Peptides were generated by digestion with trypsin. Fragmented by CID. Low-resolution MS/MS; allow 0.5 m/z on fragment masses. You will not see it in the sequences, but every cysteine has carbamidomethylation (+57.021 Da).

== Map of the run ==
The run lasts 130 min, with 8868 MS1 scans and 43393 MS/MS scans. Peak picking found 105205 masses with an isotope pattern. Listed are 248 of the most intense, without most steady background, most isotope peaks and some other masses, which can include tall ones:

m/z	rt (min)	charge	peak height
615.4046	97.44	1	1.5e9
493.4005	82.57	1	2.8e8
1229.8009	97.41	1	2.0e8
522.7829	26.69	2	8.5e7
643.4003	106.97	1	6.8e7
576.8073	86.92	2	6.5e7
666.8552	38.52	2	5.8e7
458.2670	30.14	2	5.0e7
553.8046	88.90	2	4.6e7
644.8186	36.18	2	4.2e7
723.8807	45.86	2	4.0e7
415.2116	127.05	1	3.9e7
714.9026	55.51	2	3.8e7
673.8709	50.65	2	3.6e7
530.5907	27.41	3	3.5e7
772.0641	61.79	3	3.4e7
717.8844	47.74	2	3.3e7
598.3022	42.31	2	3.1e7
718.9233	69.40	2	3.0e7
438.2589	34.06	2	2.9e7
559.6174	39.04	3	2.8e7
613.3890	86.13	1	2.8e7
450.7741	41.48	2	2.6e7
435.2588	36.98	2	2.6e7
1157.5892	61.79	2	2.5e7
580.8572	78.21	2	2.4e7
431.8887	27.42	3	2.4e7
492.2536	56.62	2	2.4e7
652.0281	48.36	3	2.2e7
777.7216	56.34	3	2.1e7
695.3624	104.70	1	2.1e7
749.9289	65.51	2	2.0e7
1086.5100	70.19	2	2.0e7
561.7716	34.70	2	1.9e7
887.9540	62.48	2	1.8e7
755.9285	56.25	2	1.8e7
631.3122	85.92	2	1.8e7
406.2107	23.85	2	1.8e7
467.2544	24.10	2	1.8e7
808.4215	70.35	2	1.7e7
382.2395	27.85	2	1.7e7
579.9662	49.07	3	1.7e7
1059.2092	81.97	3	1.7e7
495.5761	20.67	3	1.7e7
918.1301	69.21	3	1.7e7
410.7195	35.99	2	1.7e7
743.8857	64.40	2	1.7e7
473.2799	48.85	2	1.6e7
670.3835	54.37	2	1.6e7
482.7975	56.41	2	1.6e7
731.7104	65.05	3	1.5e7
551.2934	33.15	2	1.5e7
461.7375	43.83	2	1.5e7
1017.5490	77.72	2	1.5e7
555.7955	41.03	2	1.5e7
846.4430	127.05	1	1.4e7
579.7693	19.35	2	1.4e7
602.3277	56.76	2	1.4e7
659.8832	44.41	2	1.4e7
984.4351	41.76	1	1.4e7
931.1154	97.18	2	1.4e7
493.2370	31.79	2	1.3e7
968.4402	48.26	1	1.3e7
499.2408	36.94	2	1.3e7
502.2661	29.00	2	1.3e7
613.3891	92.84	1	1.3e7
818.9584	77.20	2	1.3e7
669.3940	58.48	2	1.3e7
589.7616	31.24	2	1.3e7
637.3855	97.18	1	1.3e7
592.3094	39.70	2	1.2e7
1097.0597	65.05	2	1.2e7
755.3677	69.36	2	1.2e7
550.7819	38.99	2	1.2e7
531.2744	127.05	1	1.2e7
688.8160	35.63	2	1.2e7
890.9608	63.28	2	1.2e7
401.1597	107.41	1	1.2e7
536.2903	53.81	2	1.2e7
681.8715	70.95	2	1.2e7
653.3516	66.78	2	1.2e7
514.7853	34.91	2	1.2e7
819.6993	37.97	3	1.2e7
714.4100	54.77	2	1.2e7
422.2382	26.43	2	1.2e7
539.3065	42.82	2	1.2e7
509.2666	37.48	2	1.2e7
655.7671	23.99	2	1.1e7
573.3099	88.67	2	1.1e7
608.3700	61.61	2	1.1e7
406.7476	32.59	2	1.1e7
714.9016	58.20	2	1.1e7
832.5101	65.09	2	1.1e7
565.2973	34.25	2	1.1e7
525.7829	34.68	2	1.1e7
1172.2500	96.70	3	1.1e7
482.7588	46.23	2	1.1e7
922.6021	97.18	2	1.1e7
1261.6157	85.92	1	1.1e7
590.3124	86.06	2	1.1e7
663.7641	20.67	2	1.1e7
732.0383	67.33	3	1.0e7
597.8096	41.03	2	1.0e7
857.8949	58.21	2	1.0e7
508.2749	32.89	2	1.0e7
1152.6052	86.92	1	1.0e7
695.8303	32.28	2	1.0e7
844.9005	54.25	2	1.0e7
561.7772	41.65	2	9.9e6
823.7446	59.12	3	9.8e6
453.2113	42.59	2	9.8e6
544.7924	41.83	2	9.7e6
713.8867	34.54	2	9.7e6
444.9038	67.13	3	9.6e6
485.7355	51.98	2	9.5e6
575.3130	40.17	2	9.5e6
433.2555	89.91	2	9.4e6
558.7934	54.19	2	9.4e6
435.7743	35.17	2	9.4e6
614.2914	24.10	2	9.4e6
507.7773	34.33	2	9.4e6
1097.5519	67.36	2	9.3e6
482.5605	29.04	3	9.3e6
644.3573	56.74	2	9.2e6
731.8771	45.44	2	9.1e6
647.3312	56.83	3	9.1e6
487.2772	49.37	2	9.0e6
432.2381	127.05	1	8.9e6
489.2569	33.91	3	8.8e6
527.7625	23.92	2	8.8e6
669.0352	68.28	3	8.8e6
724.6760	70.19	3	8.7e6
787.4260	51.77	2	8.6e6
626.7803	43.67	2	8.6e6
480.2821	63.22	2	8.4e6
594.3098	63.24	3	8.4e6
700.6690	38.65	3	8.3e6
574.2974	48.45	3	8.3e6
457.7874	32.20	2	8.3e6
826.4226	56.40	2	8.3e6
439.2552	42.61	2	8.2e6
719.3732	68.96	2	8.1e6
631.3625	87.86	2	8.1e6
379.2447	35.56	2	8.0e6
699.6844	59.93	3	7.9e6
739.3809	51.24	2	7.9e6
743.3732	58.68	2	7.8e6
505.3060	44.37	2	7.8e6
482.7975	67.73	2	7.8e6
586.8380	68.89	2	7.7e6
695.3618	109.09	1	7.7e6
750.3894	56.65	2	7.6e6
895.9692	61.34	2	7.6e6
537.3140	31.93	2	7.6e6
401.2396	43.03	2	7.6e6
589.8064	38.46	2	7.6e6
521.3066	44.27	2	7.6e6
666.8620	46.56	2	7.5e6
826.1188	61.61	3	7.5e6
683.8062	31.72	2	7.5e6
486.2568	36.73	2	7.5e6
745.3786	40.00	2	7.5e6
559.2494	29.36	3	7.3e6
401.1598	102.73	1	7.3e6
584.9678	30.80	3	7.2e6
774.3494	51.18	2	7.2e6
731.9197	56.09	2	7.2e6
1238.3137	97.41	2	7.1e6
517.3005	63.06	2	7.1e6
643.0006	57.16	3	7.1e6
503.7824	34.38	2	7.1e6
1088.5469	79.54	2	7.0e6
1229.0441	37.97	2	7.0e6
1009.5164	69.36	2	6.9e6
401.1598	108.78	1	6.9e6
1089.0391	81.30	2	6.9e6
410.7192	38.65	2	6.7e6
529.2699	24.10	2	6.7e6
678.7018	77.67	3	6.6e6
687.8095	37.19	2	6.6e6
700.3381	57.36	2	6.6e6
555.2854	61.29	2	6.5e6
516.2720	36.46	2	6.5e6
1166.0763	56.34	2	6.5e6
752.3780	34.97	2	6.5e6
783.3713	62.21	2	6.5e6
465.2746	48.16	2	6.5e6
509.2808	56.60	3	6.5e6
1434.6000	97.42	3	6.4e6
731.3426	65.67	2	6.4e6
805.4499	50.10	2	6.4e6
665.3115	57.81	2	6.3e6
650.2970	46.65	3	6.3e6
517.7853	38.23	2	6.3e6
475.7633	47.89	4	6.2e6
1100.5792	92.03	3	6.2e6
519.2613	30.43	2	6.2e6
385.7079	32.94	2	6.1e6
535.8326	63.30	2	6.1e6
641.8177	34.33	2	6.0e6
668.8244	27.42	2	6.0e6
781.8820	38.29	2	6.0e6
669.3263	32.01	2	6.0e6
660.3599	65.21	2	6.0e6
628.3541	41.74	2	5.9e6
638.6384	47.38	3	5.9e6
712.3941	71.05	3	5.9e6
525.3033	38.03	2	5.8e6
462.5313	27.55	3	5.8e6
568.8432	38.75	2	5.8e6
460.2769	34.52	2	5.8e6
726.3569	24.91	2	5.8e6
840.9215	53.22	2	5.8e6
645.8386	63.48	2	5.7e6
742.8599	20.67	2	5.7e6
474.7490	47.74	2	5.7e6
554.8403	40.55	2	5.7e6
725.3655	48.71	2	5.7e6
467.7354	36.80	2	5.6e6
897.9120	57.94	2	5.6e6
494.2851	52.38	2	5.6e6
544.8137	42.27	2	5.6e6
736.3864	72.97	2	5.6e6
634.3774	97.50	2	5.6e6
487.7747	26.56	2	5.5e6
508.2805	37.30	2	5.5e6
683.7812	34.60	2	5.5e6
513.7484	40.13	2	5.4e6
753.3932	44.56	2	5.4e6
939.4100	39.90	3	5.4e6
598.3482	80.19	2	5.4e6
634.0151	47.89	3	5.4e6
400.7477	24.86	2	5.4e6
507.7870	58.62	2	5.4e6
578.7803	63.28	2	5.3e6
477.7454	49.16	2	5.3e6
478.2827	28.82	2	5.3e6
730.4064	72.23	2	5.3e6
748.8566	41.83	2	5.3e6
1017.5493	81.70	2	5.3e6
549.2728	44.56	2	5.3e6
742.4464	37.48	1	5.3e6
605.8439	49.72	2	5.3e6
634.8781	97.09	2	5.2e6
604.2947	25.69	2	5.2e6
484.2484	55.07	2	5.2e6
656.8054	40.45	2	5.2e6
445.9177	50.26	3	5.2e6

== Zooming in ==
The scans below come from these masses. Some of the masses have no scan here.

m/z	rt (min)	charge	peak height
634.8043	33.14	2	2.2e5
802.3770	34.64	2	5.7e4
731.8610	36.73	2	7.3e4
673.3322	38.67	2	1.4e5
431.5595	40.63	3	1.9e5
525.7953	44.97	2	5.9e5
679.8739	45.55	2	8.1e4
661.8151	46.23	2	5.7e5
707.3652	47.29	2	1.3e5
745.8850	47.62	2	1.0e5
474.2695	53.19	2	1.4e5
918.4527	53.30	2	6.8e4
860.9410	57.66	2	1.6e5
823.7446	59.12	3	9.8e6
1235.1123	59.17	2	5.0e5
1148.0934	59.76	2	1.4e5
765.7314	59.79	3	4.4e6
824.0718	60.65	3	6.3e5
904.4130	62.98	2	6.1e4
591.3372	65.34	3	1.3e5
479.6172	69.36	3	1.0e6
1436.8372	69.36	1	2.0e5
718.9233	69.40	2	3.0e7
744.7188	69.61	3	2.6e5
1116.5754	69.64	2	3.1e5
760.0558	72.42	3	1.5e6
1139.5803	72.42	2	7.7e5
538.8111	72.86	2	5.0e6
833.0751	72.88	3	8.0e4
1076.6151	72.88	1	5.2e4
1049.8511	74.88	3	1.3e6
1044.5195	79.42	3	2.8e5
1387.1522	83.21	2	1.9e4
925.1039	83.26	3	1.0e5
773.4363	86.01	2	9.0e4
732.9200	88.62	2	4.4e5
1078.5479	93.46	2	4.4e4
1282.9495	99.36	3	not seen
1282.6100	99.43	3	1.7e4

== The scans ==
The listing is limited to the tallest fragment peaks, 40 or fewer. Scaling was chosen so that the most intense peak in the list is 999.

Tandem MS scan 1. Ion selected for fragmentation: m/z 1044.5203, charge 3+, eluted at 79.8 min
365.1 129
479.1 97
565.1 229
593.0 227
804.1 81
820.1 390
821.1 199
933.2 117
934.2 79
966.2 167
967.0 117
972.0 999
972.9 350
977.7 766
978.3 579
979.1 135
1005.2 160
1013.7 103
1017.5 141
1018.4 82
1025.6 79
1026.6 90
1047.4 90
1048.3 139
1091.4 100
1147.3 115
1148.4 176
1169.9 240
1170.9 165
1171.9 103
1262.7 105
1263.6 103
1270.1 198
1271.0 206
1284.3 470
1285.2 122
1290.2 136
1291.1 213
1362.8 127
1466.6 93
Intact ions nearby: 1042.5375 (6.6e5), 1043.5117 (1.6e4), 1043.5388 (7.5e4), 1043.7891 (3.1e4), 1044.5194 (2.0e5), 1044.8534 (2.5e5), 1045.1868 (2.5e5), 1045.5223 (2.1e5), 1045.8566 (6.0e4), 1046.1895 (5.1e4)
Best candidate: TVPPAVPGIMFLSGGQSEEEATLNLNAM(ox)NK
Conf.: possible
Fragment matches: 479.1 -> y4; 593.0 -> y5; 820.1 -> y7; 933.2 -> y8; 1284.3 -> y24^2; 1466.6 -> y28^2; 565.1 -> b6; 1013.7 -> b20^2; 1270.1 -> b25^2; 1362.8 -> b27^2; 1147.3 -> b23-H2O^2; 821.1 -> y7 M+1; 934.2 -> y8 M+1

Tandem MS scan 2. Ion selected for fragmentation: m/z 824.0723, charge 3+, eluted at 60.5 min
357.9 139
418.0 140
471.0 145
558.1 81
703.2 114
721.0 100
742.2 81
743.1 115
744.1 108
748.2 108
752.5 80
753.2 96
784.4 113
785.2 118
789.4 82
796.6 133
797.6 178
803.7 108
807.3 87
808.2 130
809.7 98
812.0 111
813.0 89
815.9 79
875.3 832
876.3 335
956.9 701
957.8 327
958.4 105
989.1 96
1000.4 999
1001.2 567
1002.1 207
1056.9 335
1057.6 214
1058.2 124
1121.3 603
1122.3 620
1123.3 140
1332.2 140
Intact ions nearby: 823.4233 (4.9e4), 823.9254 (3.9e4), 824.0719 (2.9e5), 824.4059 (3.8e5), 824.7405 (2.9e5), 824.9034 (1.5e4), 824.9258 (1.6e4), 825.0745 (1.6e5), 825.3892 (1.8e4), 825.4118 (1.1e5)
Best candidate: VEELSYTGSYLDIEKPIN(deam)AGDR
Conf.: possible
Fragment matches: 418.0 -> y4; 743.1 -> y7; 753.2 -> y13^2; 796.6 -> y14^2; 875.3 -> y16^2; 956.9 -> y17^2; 1056.9 -> y19^2; 1121.3 -> y20^2; 748.2 -> y20^3; 357.9 -> b3; 471.0 -> b4; 558.1 -> b5; 721.0 -> b6; 815.9 -> y15-H2O^2; 703.2 -> b6-H2O; 1000.4 -> y18^2 or y9

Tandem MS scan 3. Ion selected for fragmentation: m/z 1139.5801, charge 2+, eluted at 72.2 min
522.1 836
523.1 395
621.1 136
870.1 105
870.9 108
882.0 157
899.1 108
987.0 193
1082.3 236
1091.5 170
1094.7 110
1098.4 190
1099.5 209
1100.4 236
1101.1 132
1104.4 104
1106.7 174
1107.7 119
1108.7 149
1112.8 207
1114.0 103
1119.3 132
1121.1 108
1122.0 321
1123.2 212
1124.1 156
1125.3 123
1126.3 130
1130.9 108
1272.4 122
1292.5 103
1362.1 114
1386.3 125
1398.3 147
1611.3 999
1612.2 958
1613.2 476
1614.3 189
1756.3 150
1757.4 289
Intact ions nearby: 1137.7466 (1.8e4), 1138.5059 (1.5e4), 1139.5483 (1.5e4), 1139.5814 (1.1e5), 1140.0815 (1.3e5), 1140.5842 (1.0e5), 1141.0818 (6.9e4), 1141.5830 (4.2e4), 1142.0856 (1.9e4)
Best candidate: (pyro)-QLVASGKPENFGGEFLVPSYR
Conf.: probable
Fragment matches: 522.1 -> y4; 621.1 -> y5; 1611.3 -> y14; 899.1 -> y16^2; 523.1 -> y4 M+1; 1612.2 -> y14 M+1

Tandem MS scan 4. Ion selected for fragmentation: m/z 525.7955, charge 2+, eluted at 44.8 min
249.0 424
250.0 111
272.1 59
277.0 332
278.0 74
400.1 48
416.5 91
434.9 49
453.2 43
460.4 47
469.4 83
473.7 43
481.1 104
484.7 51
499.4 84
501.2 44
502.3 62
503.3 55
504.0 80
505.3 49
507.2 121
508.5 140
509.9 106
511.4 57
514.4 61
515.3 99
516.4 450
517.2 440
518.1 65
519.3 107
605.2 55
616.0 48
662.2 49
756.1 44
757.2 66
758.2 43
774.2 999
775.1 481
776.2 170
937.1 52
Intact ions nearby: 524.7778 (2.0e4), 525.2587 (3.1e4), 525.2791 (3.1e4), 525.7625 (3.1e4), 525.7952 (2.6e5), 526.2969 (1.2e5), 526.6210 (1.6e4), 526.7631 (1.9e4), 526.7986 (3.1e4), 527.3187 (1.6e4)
Best candidate: LYGTNLLEK
Conf.: confident
Fragment matches: 502.3 -> y4; 774.2 -> y7; 469.4 -> y8^2; 277.0 -> b2; 434.9 -> b4; 662.2 -> b6; 756.1 -> y7-H2O; 249.0 -> a2; 516.4 -> prec-H2O^2; 775.1 -> y7 M+1

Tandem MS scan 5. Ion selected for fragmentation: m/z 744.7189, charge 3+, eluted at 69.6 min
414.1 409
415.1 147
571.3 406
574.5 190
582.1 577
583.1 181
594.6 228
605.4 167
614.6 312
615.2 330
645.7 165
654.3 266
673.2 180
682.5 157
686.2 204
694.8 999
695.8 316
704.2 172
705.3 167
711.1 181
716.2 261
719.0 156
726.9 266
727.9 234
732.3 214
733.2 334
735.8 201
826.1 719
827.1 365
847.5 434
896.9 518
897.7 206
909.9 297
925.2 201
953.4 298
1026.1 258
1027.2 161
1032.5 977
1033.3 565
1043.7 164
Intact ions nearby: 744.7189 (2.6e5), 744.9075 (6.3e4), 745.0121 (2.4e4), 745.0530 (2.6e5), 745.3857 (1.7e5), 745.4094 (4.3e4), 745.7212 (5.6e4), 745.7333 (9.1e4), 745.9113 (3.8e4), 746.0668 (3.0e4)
Best candidate: VDTNSNLFTTITVDEPAPGLK
Conf.: probable
Fragment matches: 414.1 -> y4; 582.1 -> y6; 711.1 -> y7; 826.1 -> y8; 925.2 -> y9; 1026.1 -> y10; 654.3 -> b12^2; 909.9 -> b17^2; 1043.7 -> b20^2; 735.8 -> y14-H2O^2; 594.6 -> b11-H2O^2; 694.8 -> b13-H2O^2; 415.1 -> y4 M+1; 583.1 -> y6 M+1; 827.1 -> y8 M+1; 1027.2 -> y10 M+1

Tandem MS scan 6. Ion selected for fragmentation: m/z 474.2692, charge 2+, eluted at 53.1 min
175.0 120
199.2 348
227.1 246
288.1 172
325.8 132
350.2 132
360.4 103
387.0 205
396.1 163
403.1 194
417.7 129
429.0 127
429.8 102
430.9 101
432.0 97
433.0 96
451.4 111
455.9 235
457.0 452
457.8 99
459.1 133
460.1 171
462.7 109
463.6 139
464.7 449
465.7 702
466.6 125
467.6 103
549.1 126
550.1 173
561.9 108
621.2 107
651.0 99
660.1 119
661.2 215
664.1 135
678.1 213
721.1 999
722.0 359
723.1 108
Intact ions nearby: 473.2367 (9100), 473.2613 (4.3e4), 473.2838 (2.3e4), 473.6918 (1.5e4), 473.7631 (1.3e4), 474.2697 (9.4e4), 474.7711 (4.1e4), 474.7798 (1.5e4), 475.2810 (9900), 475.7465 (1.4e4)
Best candidate: LLGNFLDR
Conf.: confident
Fragment matches: 175.0 -> y1; 403.1 -> y3; 550.1 -> y4; 664.1 -> y5; 721.1 -> y6; 417.7 -> y7^2; 227.1 -> b2; 199.2 -> a2; 722.0 -> y6 M+1

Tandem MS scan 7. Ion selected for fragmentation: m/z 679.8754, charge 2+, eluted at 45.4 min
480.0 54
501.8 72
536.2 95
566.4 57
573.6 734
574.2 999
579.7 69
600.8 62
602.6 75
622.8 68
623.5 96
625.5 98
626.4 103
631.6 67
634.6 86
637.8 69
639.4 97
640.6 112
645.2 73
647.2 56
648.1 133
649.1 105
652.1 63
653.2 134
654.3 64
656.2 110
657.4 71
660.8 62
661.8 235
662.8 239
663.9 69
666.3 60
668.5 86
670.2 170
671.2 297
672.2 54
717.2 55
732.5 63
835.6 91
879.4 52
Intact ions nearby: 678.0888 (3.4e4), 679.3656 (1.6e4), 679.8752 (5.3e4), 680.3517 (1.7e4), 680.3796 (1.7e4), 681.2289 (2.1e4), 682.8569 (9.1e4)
Best candidate: VIPAVDYVQAQR
Conf.: probable
Fragment matches: 879.4 -> y7; 574.2 -> y10^2; 671.2 -> prec-H2O^2

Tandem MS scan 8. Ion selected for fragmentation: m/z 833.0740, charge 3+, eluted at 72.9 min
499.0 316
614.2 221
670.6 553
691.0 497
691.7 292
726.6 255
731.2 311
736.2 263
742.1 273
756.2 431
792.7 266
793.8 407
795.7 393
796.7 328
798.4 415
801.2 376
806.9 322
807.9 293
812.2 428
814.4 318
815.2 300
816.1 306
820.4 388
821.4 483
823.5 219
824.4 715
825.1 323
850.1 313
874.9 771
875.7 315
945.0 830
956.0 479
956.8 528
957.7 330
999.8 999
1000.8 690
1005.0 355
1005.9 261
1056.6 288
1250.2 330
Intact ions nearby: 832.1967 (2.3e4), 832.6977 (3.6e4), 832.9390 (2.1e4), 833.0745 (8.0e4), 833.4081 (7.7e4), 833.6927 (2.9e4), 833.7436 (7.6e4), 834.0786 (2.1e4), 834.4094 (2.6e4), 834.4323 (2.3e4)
Best candidate: (fo)-VEELSYTGSYLDIEKPINAGDR
Conf.: unlikely
Fragment matches: 614.2 -> y11^2; 824.4 -> y15^2; 874.9 -> y16^2; 956.8 -> y17^2; 1056.6 -> y19^2; 814.4 -> b14^2

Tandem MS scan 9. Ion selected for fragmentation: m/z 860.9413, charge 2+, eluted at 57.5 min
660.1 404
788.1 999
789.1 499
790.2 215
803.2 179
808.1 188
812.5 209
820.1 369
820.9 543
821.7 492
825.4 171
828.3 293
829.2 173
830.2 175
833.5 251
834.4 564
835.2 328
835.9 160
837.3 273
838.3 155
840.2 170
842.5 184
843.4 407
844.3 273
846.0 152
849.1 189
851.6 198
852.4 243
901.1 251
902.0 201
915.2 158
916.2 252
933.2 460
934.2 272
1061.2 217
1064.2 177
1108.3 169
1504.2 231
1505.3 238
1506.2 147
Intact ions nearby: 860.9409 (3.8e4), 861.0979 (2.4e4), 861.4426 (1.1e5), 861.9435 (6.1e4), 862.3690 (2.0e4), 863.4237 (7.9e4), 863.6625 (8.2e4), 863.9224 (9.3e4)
Best candidate: unknown

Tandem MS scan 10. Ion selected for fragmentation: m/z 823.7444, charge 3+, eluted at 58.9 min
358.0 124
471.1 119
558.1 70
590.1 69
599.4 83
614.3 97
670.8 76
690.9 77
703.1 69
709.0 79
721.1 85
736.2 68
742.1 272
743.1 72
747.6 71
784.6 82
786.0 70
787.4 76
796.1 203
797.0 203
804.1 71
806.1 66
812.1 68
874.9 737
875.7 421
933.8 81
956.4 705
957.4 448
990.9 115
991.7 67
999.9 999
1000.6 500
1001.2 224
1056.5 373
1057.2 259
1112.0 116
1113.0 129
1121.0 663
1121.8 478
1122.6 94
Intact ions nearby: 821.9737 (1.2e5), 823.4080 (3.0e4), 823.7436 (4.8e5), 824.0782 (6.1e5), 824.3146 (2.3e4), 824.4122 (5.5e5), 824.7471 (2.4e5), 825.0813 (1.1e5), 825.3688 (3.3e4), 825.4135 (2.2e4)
Best candidate: VEELSYTGSYLDIEKPINAGDR
Conf.: confident
Fragment matches: 742.1 -> y7; 614.3 -> y11^2; 796.1 -> y14^2; 874.9 -> y16^2; 956.4 -> y17^2; 999.9 -> y18^2; 1056.5 -> y19^2; 1121.0 -> y20^2; 747.6 -> y20^3; 358.0 -> b3; 471.1 -> b4; 558.1 -> b5; 721.1 -> b6; 990.9 -> y18-H2O^2; 1112.0 -> y20-H2O^2; 703.1 -> b6-H2O; 804.1 -> b7-H2O; 743.1 -> y7 M+1

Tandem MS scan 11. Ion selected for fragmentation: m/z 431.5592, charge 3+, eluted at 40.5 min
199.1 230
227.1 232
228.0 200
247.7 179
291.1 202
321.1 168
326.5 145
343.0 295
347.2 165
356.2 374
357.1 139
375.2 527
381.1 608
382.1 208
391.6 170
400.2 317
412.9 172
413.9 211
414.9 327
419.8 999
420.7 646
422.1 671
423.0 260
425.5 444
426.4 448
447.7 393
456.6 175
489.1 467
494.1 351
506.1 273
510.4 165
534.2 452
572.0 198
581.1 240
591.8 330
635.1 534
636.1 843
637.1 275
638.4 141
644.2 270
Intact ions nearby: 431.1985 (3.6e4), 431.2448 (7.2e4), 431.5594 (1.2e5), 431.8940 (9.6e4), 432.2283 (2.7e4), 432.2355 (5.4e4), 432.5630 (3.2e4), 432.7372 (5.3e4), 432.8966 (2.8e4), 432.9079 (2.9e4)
Best candidate: QHFLDASIAYK
Conf.: probable
Fragment matches: 381.1 -> y3; 494.1 -> y4; 247.7 -> y4^2; 581.1 -> y5; 291.1 -> y5^2; 326.5 -> y6^2; 412.9 -> b3; 321.1 -> b5^2; 400.2 -> b7^2; 456.6 -> b8^2; 425.5 -> prec-H2O^3; 382.1 -> y3 M+1

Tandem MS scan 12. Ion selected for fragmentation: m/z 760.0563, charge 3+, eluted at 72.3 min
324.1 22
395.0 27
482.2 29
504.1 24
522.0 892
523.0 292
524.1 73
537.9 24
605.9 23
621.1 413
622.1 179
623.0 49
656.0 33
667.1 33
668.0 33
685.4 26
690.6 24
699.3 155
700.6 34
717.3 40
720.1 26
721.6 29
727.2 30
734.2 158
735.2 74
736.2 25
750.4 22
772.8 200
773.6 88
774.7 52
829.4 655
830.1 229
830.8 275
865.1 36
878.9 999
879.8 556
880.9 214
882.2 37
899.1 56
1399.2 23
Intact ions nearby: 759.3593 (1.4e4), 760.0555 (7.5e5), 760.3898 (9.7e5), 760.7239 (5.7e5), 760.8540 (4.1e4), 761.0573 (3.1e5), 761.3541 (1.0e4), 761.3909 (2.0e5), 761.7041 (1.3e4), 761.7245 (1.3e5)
The same neutral mass as scan 3, in a different charge state and at about the same time. Recurring here: scan 3's y4, y5 and y16^2.
Best candidate: (pyro)-QLVASGKPENFGGEFLVPSYR
Conf.: confident
Fragment matches: 522.0 -> y4; 621.1 -> y5; 734.2 -> y6; 899.1 -> y16^2; 324.1 -> b3; 395.0 -> b4; 482.2 -> b5; 667.1 -> b7; 699.3 -> b14^2; 772.8 -> b15^2; 829.4 -> b16^2; 878.9 -> b17^2; 523.0 -> y4 M+1; 622.1 -> y5 M+1; 735.2 -> y6 M+1

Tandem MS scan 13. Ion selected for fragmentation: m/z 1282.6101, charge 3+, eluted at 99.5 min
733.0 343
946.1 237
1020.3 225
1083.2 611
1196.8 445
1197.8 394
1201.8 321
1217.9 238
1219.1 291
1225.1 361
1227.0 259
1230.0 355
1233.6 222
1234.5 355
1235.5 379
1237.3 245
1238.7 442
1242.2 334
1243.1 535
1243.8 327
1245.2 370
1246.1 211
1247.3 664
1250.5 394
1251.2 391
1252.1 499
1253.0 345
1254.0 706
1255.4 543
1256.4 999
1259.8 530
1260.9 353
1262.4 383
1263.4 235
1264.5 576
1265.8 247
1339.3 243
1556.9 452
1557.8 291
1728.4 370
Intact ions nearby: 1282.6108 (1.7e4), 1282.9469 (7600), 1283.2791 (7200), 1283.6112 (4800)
Best candidate: QLPYLVGNIVEILEM(ox)NPEEEAEEDGANVDLDSQR selected as M+1
Conf.: possible
Fragment matches: 1196.8 -> y21^2; 1254.0 -> y22^2; 1264.5 -> b22^2; 1556.9 -> b28^2; 1728.4 -> b31^2; 1255.4 -> b22-H2O^2

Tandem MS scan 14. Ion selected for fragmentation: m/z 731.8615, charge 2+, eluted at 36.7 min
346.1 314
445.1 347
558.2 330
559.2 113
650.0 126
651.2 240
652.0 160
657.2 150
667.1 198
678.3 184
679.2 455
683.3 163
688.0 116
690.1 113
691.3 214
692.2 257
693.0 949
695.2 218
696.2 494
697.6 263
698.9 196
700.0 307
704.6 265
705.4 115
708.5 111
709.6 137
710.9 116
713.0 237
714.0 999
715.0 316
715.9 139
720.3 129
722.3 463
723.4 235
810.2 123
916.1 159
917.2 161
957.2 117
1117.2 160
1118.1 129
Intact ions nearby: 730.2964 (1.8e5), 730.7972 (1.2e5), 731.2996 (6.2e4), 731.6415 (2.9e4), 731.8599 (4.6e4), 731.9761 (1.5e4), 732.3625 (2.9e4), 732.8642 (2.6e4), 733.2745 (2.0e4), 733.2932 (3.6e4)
Best candidate: DDGSTASTAVLVGNR
Conf.: probable
Fragment matches: 346.1 -> y3; 445.1 -> y4; 558.2 -> y5; 657.2 -> y6; 1117.2 -> b12; 559.2 -> y5 M+1; 1118.1 -> b12 M+1

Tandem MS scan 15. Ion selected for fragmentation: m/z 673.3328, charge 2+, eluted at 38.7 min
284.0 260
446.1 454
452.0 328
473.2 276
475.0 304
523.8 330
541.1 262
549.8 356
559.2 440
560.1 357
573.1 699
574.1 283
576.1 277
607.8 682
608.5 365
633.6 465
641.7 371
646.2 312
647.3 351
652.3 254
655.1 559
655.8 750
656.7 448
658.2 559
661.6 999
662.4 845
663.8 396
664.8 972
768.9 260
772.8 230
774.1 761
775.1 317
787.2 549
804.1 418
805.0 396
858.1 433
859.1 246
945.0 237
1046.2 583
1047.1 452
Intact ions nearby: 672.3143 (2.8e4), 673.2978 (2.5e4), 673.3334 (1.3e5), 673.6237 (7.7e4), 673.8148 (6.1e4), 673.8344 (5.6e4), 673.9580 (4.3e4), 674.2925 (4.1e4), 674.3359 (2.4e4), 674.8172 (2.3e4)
Best candidate: EGATEAEVIEAAR
Conf.: confident
Fragment matches: 446.1 -> y4; 559.2 -> y5; 658.2 -> y6; 541.1 -> b6-H2O; 787.2 -> y7 or b8

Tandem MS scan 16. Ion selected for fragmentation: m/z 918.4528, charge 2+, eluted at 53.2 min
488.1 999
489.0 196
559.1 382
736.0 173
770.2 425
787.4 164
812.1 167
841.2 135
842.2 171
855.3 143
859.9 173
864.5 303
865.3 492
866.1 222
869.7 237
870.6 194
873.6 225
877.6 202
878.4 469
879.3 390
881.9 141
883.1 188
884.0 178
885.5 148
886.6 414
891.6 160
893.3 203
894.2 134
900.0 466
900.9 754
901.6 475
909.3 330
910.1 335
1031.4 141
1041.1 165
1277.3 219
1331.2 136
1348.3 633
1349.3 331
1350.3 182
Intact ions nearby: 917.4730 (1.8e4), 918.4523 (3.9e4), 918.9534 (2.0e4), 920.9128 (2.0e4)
Best candidate: VNVLFM(ox)QSDGGLAPESR
Conf.: probable
Fragment matches: 488.1 -> y4; 559.1 -> y5; 901.6 -> y9; 812.1 -> y15^2; 1277.3 -> b12; 1348.3 -> b13; 859.9 -> y16-H2O^2; 909.3 -> prec-H2O^2; 910.1 -> prec-NH3^2; 489.0 -> y4 M+1; 1349.3 -> b13 M+1

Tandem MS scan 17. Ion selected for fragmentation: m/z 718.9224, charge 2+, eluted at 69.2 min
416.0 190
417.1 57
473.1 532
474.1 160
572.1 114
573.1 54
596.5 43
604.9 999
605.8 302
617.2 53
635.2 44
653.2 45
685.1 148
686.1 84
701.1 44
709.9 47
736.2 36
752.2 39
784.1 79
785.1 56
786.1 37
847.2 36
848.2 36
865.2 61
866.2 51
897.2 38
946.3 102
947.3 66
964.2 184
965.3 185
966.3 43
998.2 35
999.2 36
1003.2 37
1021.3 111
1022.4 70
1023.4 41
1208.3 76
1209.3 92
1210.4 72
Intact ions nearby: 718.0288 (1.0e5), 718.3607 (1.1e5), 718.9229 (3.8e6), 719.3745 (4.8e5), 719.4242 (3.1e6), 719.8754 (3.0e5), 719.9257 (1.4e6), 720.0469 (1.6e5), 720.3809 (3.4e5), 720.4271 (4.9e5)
Best candidate: EVPLTLVLVGPDGK
Conf.: confident
Fragment matches: 416.0 -> y4; 473.1 -> y5; 572.1 -> y6; 685.1 -> y7; 784.1 -> y8; 897.2 -> y9; 604.9 -> y12^2; 653.2 -> b6; 752.2 -> b7; 865.2 -> b8; 964.2 -> b9; 1021.3 -> b10; 635.2 -> b6-H2O; 847.2 -> b8-H2O; 946.3 -> b9-H2O; 417.1 -> y4 M+1; 474.1 -> y5 M+1; 573.1 -> y6 M+1; 686.1 -> y7 M+1; 947.3 -> b9-H2O M+1; 1022.4 -> b10 M+1

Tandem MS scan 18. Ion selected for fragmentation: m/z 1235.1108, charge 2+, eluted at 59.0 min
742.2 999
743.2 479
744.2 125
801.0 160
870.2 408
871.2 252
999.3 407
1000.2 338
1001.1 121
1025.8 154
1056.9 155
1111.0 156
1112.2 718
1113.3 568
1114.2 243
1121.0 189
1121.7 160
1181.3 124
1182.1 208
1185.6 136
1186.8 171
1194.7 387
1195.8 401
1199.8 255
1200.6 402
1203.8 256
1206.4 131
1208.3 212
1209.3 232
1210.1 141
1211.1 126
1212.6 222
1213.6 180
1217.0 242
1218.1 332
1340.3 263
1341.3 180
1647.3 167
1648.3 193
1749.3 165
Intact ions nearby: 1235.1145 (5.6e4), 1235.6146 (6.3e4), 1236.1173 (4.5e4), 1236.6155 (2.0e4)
Best candidate: VEELSYTGSYLDIEKPINAGDR
Conf.: confident
Fragment matches: 742.2 -> y7; 870.2 -> y8; 999.3 -> y9; 1112.2 -> y10; 1121.0 -> y20^2; 1185.6 -> y21^2; 743.2 -> y7 M+1; 871.2 -> y8 M+1; 1113.3 -> y10 M+1

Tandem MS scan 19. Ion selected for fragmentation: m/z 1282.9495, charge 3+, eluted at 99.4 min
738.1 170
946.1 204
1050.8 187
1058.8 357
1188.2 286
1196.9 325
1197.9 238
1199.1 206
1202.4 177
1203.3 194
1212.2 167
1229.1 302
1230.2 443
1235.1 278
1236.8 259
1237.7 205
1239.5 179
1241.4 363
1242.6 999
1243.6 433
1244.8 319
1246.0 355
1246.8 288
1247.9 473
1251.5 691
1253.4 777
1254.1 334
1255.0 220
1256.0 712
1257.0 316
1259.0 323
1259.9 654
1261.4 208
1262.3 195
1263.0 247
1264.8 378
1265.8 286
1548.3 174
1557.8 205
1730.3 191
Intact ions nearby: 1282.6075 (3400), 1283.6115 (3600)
Best candidate: QLPYLVGNIVEILEM(ox)NPEEEAEEDGANVDLDSQR selected as M+2
Conf.: possible
Fragment matches: 1058.8 -> y19^2; 1196.9 -> y21^2; 1253.4 -> y22^2; 1188.2 -> y21-H2O^2

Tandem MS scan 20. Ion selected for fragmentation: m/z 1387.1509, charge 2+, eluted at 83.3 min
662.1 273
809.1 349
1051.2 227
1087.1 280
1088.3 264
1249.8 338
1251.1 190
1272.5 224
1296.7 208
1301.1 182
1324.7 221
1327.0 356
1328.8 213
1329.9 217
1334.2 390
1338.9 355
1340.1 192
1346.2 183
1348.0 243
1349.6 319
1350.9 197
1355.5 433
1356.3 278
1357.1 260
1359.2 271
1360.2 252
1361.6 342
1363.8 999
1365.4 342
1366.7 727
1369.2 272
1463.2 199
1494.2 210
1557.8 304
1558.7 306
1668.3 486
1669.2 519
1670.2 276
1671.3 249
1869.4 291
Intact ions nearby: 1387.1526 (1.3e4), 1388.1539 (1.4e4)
Best candidate: IYAEAIEDTVSSEDAQELFDIASEK
Conf.: probable
Fragment matches: 662.1 -> y6; 809.1 -> y7; 1051.2 -> y9; 1365.4 -> y12; 1494.2 -> y13; 1668.3 -> y15; 1669.2 -> y15 M+1

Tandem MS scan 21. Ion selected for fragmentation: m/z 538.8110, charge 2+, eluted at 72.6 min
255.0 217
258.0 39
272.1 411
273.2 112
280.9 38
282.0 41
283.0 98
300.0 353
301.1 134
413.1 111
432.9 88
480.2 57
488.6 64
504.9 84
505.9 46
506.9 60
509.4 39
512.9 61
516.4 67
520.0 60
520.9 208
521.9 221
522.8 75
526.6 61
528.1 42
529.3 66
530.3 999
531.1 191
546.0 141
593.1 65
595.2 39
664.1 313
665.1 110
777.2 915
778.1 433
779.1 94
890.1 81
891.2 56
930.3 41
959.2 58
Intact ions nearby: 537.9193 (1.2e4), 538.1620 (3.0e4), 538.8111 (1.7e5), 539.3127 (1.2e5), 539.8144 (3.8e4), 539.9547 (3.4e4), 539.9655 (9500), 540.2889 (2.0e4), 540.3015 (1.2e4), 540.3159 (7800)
Best candidate: WLIQFLEK
Conf.: probable
Fragment matches: 664.1 -> y5; 777.2 -> y6; 890.1 -> y7; 300.0 -> b2; 413.1 -> b3; 930.3 -> b7; 258.0 -> y2-H2O; 282.0 -> b2-H2O; 272.1 -> a2; 665.1 -> y5 M+1; 778.1 -> y6 M+1; 891.2 -> y7 M+1

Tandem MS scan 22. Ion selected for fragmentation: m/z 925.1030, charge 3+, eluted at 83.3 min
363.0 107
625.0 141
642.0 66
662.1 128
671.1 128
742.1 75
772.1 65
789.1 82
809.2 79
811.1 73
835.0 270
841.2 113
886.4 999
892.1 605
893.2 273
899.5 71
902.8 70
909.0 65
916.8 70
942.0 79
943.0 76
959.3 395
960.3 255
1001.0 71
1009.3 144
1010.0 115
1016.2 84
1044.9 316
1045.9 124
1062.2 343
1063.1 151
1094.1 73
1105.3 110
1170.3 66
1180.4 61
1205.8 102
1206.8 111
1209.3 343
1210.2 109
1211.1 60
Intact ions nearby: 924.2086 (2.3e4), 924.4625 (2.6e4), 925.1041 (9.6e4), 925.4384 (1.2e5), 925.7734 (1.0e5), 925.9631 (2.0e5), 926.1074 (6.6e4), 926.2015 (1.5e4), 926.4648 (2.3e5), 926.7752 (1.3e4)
Best candidate: IYAEAIEDTVSSEDAQELFDIASEK
Conf.: possible
Fragment matches: 363.0 -> y3; 662.1 -> y6; 809.2 -> y7; 835.0 -> y15^2; 1105.3 -> b10; 1170.3 -> b21^2; 1205.8 -> b22^2

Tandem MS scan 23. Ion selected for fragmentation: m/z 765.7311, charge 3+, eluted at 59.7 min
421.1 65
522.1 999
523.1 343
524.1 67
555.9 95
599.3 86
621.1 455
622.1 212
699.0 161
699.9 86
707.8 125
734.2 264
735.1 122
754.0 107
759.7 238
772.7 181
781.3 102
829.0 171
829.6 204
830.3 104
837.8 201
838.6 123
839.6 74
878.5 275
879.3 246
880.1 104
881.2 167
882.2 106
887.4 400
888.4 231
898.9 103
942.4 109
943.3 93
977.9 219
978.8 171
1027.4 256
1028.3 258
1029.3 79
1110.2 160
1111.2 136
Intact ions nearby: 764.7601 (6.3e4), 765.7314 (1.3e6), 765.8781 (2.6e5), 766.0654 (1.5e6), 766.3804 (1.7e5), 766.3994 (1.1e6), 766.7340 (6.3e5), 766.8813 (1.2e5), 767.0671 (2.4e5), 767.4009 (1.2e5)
Compared with scan 12, the neutral mass is about 17.02 Da heavier. Recurring here: that scan's y4, y5, y6 and y16^2. Moved by the same mass, divided by the ion's charge: scan 12's b14^2 to 707.8, b16^2 to 837.8, b17^2 to 887.4.
Best candidate: QLVASGKPENFGGEFLVPSYR
Conf.: confident
Fragment matches: 522.1 -> y4; 621.1 -> y5; 734.2 -> y6; 881.2 -> y7; 898.9 -> y16^2; 942.4 -> y17^2; 977.9 -> y18^2; 1027.4 -> y19^2; 555.9 -> b6; 707.8 -> b14^2; 837.8 -> b16^2; 887.4 -> b17^2; 878.5 -> b17-H2O^2; 781.3 -> b8 or b15^2; 759.7 -> prec-H2O^3; 523.1 -> y4 M+1; 622.1 -> y5 M+1; 735.1 -> y6 M+1; 882.2 -> y7 M+1

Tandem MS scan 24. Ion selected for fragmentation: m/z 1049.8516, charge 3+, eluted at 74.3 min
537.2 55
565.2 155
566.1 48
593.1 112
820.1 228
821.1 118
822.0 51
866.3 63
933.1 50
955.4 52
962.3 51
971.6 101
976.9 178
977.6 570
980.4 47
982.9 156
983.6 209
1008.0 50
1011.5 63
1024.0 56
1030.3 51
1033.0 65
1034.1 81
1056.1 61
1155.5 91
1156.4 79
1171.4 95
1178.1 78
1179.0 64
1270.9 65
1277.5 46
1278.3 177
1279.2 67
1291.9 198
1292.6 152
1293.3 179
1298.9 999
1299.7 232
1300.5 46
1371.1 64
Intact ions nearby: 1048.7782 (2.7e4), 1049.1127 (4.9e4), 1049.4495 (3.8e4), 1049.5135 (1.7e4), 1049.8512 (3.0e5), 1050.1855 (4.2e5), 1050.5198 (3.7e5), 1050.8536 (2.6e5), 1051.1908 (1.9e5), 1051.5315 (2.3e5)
Best candidate: TVPPAVPGIM(ox)FLSGGQSEEEATLNLNAM(ox)NK
Conf.: possible
Fragment matches: 593.1 -> y5; 820.1 -> y7; 933.1 -> y8; 1034.1 -> y9; 1011.5 -> y19^2; 1291.9 -> y24^2; 565.2 -> b6; 1278.3 -> b25^2; 1155.5 -> b23-H2O^2; 537.2 -> a6; 566.1 -> b6 M+1; 821.1 -> y7 M+1

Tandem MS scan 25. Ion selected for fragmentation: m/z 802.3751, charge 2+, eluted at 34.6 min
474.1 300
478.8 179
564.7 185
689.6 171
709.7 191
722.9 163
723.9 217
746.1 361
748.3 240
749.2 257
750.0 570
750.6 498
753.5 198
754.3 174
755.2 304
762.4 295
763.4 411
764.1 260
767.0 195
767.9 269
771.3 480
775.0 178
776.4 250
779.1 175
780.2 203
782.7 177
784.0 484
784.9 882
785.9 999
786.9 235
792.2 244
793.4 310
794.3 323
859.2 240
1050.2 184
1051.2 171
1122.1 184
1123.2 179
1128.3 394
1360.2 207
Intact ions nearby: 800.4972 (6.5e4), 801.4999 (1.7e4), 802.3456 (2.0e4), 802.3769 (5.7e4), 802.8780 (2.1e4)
Best candidate: NLADESDLGNTPTEK
Conf.: probable
Fragment matches: 474.1 -> y4; 746.1 -> y7; 859.2 -> y8; 793.4 -> prec-H2O^2

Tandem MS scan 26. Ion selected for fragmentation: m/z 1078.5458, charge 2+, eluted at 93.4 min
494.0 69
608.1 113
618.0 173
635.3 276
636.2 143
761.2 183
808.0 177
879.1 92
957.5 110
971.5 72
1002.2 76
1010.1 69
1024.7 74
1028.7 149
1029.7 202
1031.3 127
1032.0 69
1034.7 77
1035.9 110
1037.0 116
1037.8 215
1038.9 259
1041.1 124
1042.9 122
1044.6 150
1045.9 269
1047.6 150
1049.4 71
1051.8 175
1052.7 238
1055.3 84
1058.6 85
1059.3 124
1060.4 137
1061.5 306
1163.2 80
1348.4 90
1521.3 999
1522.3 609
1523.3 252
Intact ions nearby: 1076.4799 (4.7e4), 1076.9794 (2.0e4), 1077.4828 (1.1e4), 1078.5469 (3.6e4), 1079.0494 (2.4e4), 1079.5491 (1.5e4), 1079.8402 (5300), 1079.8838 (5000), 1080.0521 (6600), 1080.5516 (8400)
Best candidate: FFNLLPGEM(ox)VLASLDGFNR
Conf.: possible
Fragment matches: 608.1 -> y5; 808.0 -> y7; 879.1 -> y8; 1521.3 -> y14; 635.3 -> b5; 1348.4 -> b12; 618.0 -> b5-NH3; 494.0 -> a4; 761.2 -> a7 or y14^2; 636.2 -> b5 M+1; 1522.3 -> y14 M+1

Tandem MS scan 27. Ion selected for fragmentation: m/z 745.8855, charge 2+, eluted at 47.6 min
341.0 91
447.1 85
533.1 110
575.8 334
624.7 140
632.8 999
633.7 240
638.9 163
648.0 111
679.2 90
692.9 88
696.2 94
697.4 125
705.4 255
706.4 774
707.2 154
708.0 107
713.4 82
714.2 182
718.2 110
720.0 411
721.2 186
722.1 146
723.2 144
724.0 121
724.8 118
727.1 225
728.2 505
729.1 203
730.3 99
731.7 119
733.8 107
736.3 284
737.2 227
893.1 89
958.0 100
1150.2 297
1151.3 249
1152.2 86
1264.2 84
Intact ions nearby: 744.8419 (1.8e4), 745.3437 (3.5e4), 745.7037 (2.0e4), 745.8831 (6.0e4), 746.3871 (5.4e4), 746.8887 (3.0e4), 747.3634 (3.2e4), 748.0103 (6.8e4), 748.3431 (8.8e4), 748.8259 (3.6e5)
Best candidate: LINPSGNFN(deam)GLTSR
Conf.: unlikely
Fragment matches: 533.1 -> y5; 575.8 -> y11^2; 632.8 -> y12^2; 341.0 -> b3; 696.2 -> b7

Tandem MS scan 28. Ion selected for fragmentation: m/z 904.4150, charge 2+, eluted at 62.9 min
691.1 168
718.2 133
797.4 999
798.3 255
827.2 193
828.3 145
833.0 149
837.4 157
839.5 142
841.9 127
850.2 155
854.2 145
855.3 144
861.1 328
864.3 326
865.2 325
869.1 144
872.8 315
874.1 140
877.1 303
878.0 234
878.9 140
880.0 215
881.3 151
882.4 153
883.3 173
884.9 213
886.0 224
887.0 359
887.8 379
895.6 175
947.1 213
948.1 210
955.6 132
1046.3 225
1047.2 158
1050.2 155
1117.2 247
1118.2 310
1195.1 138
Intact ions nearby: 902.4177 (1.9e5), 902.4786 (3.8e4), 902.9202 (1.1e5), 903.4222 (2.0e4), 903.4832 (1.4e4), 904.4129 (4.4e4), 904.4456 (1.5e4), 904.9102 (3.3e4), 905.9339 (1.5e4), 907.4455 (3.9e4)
Best candidate: DDM(ox)DVVAVNDPFIDAR
Conf.: probable
Fragment matches: 718.2 -> y6; 947.1 -> y8; 1046.3 -> y9; 1117.2 -> y10; 691.1 -> b6; 861.1 -> b8; 1047.2 -> y9 M+1

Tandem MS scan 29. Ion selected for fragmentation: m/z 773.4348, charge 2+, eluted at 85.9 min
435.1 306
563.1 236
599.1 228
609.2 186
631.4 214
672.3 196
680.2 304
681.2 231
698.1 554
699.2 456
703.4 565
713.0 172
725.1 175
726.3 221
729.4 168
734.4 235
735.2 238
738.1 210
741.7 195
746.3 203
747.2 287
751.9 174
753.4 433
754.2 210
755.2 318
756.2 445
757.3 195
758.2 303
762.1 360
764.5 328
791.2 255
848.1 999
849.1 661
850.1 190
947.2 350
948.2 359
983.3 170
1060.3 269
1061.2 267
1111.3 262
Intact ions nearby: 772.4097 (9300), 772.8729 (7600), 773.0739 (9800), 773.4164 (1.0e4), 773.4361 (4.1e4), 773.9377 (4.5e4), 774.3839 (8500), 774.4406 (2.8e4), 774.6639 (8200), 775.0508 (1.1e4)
Best candidate: ASLDVLVGDLQFLR
Conf.: confident
Fragment matches: 435.1 -> y3; 563.1 -> y4; 791.2 -> y6; 848.1 -> y7; 947.2 -> y8; 1060.3 -> y9; 599.1 -> b6; 698.1 -> b7; 755.2 -> b8; 983.3 -> b10; 1111.3 -> b11; 680.2 -> b7-H2O; 738.1 -> y13^2 or b8-NH3; 764.5 -> prec-H2O^2; 849.1 -> y7 M+1

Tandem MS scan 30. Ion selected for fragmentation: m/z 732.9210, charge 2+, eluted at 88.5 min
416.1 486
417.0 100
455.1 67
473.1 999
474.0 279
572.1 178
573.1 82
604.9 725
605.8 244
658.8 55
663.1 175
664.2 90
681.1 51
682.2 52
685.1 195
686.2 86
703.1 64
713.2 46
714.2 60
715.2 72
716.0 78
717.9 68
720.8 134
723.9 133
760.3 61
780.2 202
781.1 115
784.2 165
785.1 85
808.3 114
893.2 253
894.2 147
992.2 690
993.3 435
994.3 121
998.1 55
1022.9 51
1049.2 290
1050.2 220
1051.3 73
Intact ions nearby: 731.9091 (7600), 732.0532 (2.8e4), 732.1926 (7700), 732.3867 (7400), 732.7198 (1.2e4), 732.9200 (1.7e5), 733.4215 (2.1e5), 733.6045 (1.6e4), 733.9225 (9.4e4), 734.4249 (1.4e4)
Best candidate: (fo)-EVPLTLVLVGPDGK
Conf.: possible
Fragment matches: 416.1 -> y4; 473.1 -> y5; 572.1 -> y6; 685.1 -> y7; 784.2 -> y8; 604.9 -> y12^2; 681.1 -> b6; 780.2 -> b7; 893.2 -> b8; 992.2 -> b9; 1049.2 -> b10; 455.1 -> y5-H2O; 663.1 -> b6-H2O; 723.9 -> prec-H2O^2; 417.0 -> y4 M+1; 474.0 -> y5 M+1; 573.1 -> y6 M+1; 664.2 -> b6-H2O M+1; 686.2 -> y7 M+1; 781.1 -> b7 M+1; 785.1 -> y8 M+1; 894.2 -> b8 M+1; 993.3 -> b9 M+1; 1050.2 -> b10 M+1

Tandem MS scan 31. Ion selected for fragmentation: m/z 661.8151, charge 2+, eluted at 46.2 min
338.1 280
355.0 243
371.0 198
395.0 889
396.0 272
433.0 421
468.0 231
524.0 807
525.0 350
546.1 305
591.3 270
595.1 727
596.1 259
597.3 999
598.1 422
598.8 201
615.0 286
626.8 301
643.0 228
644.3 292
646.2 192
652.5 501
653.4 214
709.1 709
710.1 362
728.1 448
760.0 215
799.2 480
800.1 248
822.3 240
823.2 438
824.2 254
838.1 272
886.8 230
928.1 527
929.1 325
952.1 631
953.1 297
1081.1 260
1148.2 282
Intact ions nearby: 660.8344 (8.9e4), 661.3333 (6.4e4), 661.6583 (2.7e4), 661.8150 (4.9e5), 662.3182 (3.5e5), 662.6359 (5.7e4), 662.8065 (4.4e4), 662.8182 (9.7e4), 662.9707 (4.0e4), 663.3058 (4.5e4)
Best candidate: GALEEDLAEGYR
Conf.: confident
Fragment matches: 338.1 -> y2; 395.0 -> y3; 524.0 -> y4; 595.1 -> y5; 355.0 -> y6^2; 823.2 -> y7; 952.1 -> y8; 371.0 -> b4; 615.0 -> b6; 728.1 -> b7; 799.2 -> b8; 928.1 -> b9; 1148.2 -> b11; 652.5 -> prec-H2O^2; 396.0 -> y3 M+1; 525.0 -> y4 M+1; 596.1 -> y5 M+1; 800.1 -> b8 M+1; 824.2 -> y7 M+1; 929.1 -> b9 M+1; 953.1 -> y8 M+1

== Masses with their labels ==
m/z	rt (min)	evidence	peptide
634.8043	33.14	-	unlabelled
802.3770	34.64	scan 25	NLADESDLGNTPTEK
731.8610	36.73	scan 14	DDGSTASTAVLVGNR
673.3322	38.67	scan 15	EGATEAEVIEAAR
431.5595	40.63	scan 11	QHFLDASIAYK
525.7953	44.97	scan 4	LYGTNLLEK
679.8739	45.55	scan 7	VIPAVDYVQAQR
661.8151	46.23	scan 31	GALEEDLAEGYR
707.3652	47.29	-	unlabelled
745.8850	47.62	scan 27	LINPSGNFN(deam)GLTSR (only a guess)
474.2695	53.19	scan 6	LLGNFLDR
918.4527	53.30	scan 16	VNVLFM(ox)QSDGGLAPESR
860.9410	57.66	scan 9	unlabelled
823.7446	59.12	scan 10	VEELSYTGSYLDIEKPINAGDR
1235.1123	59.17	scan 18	VEELSYTGSYLDIEKPINAGDR
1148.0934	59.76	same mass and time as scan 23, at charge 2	QLVASGKPENFGGEFLVPSYR
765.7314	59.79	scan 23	QLVASGKPENFGGEFLVPSYR
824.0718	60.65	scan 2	VEELSYTGSYLDIEKPIN(deam)AGDR (only a guess)
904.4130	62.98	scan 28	DDM(ox)DVVAVNDPFIDAR
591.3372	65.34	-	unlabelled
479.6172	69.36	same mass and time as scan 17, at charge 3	EVPLTLVLVGPDGK
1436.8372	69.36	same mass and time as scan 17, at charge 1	EVPLTLVLVGPDGK
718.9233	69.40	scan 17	EVPLTLVLVGPDGK
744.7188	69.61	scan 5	VDTNSNLFTTITVDEPAPGLK
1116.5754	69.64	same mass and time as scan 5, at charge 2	VDTNSNLFTTITVDEPAPGLK
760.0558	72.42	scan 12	(pyro)-QLVASGKPENFGGEFLVPSYR
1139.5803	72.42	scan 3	(pyro)-QLVASGKPENFGGEFLVPSYR
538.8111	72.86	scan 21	WLIQFLEK
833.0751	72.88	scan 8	(fo)-VEELSYTGSYLDIEKPINAGDR (only a guess)
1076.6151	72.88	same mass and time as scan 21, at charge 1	WLIQFLEK
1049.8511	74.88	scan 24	TVPPAVPGIM(ox)FLSGGQSEEEATLNLNAM(ox)NK (uncertain)
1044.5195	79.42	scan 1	TVPPAVPGIMFLSGGQSEEEATLNLNAM(ox)NK (uncertain)
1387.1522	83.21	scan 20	IYAEAIEDTVSSEDAQELFDIASEK
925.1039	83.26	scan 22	IYAEAIEDTVSSEDAQELFDIASEK (uncertain)
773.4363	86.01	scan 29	ASLDVLVGDLQFLR
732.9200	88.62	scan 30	(fo)-EVPLTLVLVGPDGK (only a guess)
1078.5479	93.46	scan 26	FFNLLPGEM(ox)VLASLDGFNR (uncertain)
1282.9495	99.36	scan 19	QLPYLVGNIVEILEM(ox)NPEEEAEEDGANVDLDSQR selected as M+2 (only a guess)
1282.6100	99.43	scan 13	QLPYLVGNIVEILEM(ox)NPEEEAEEDGANVDLDSQR selected as M+1 (uncertain)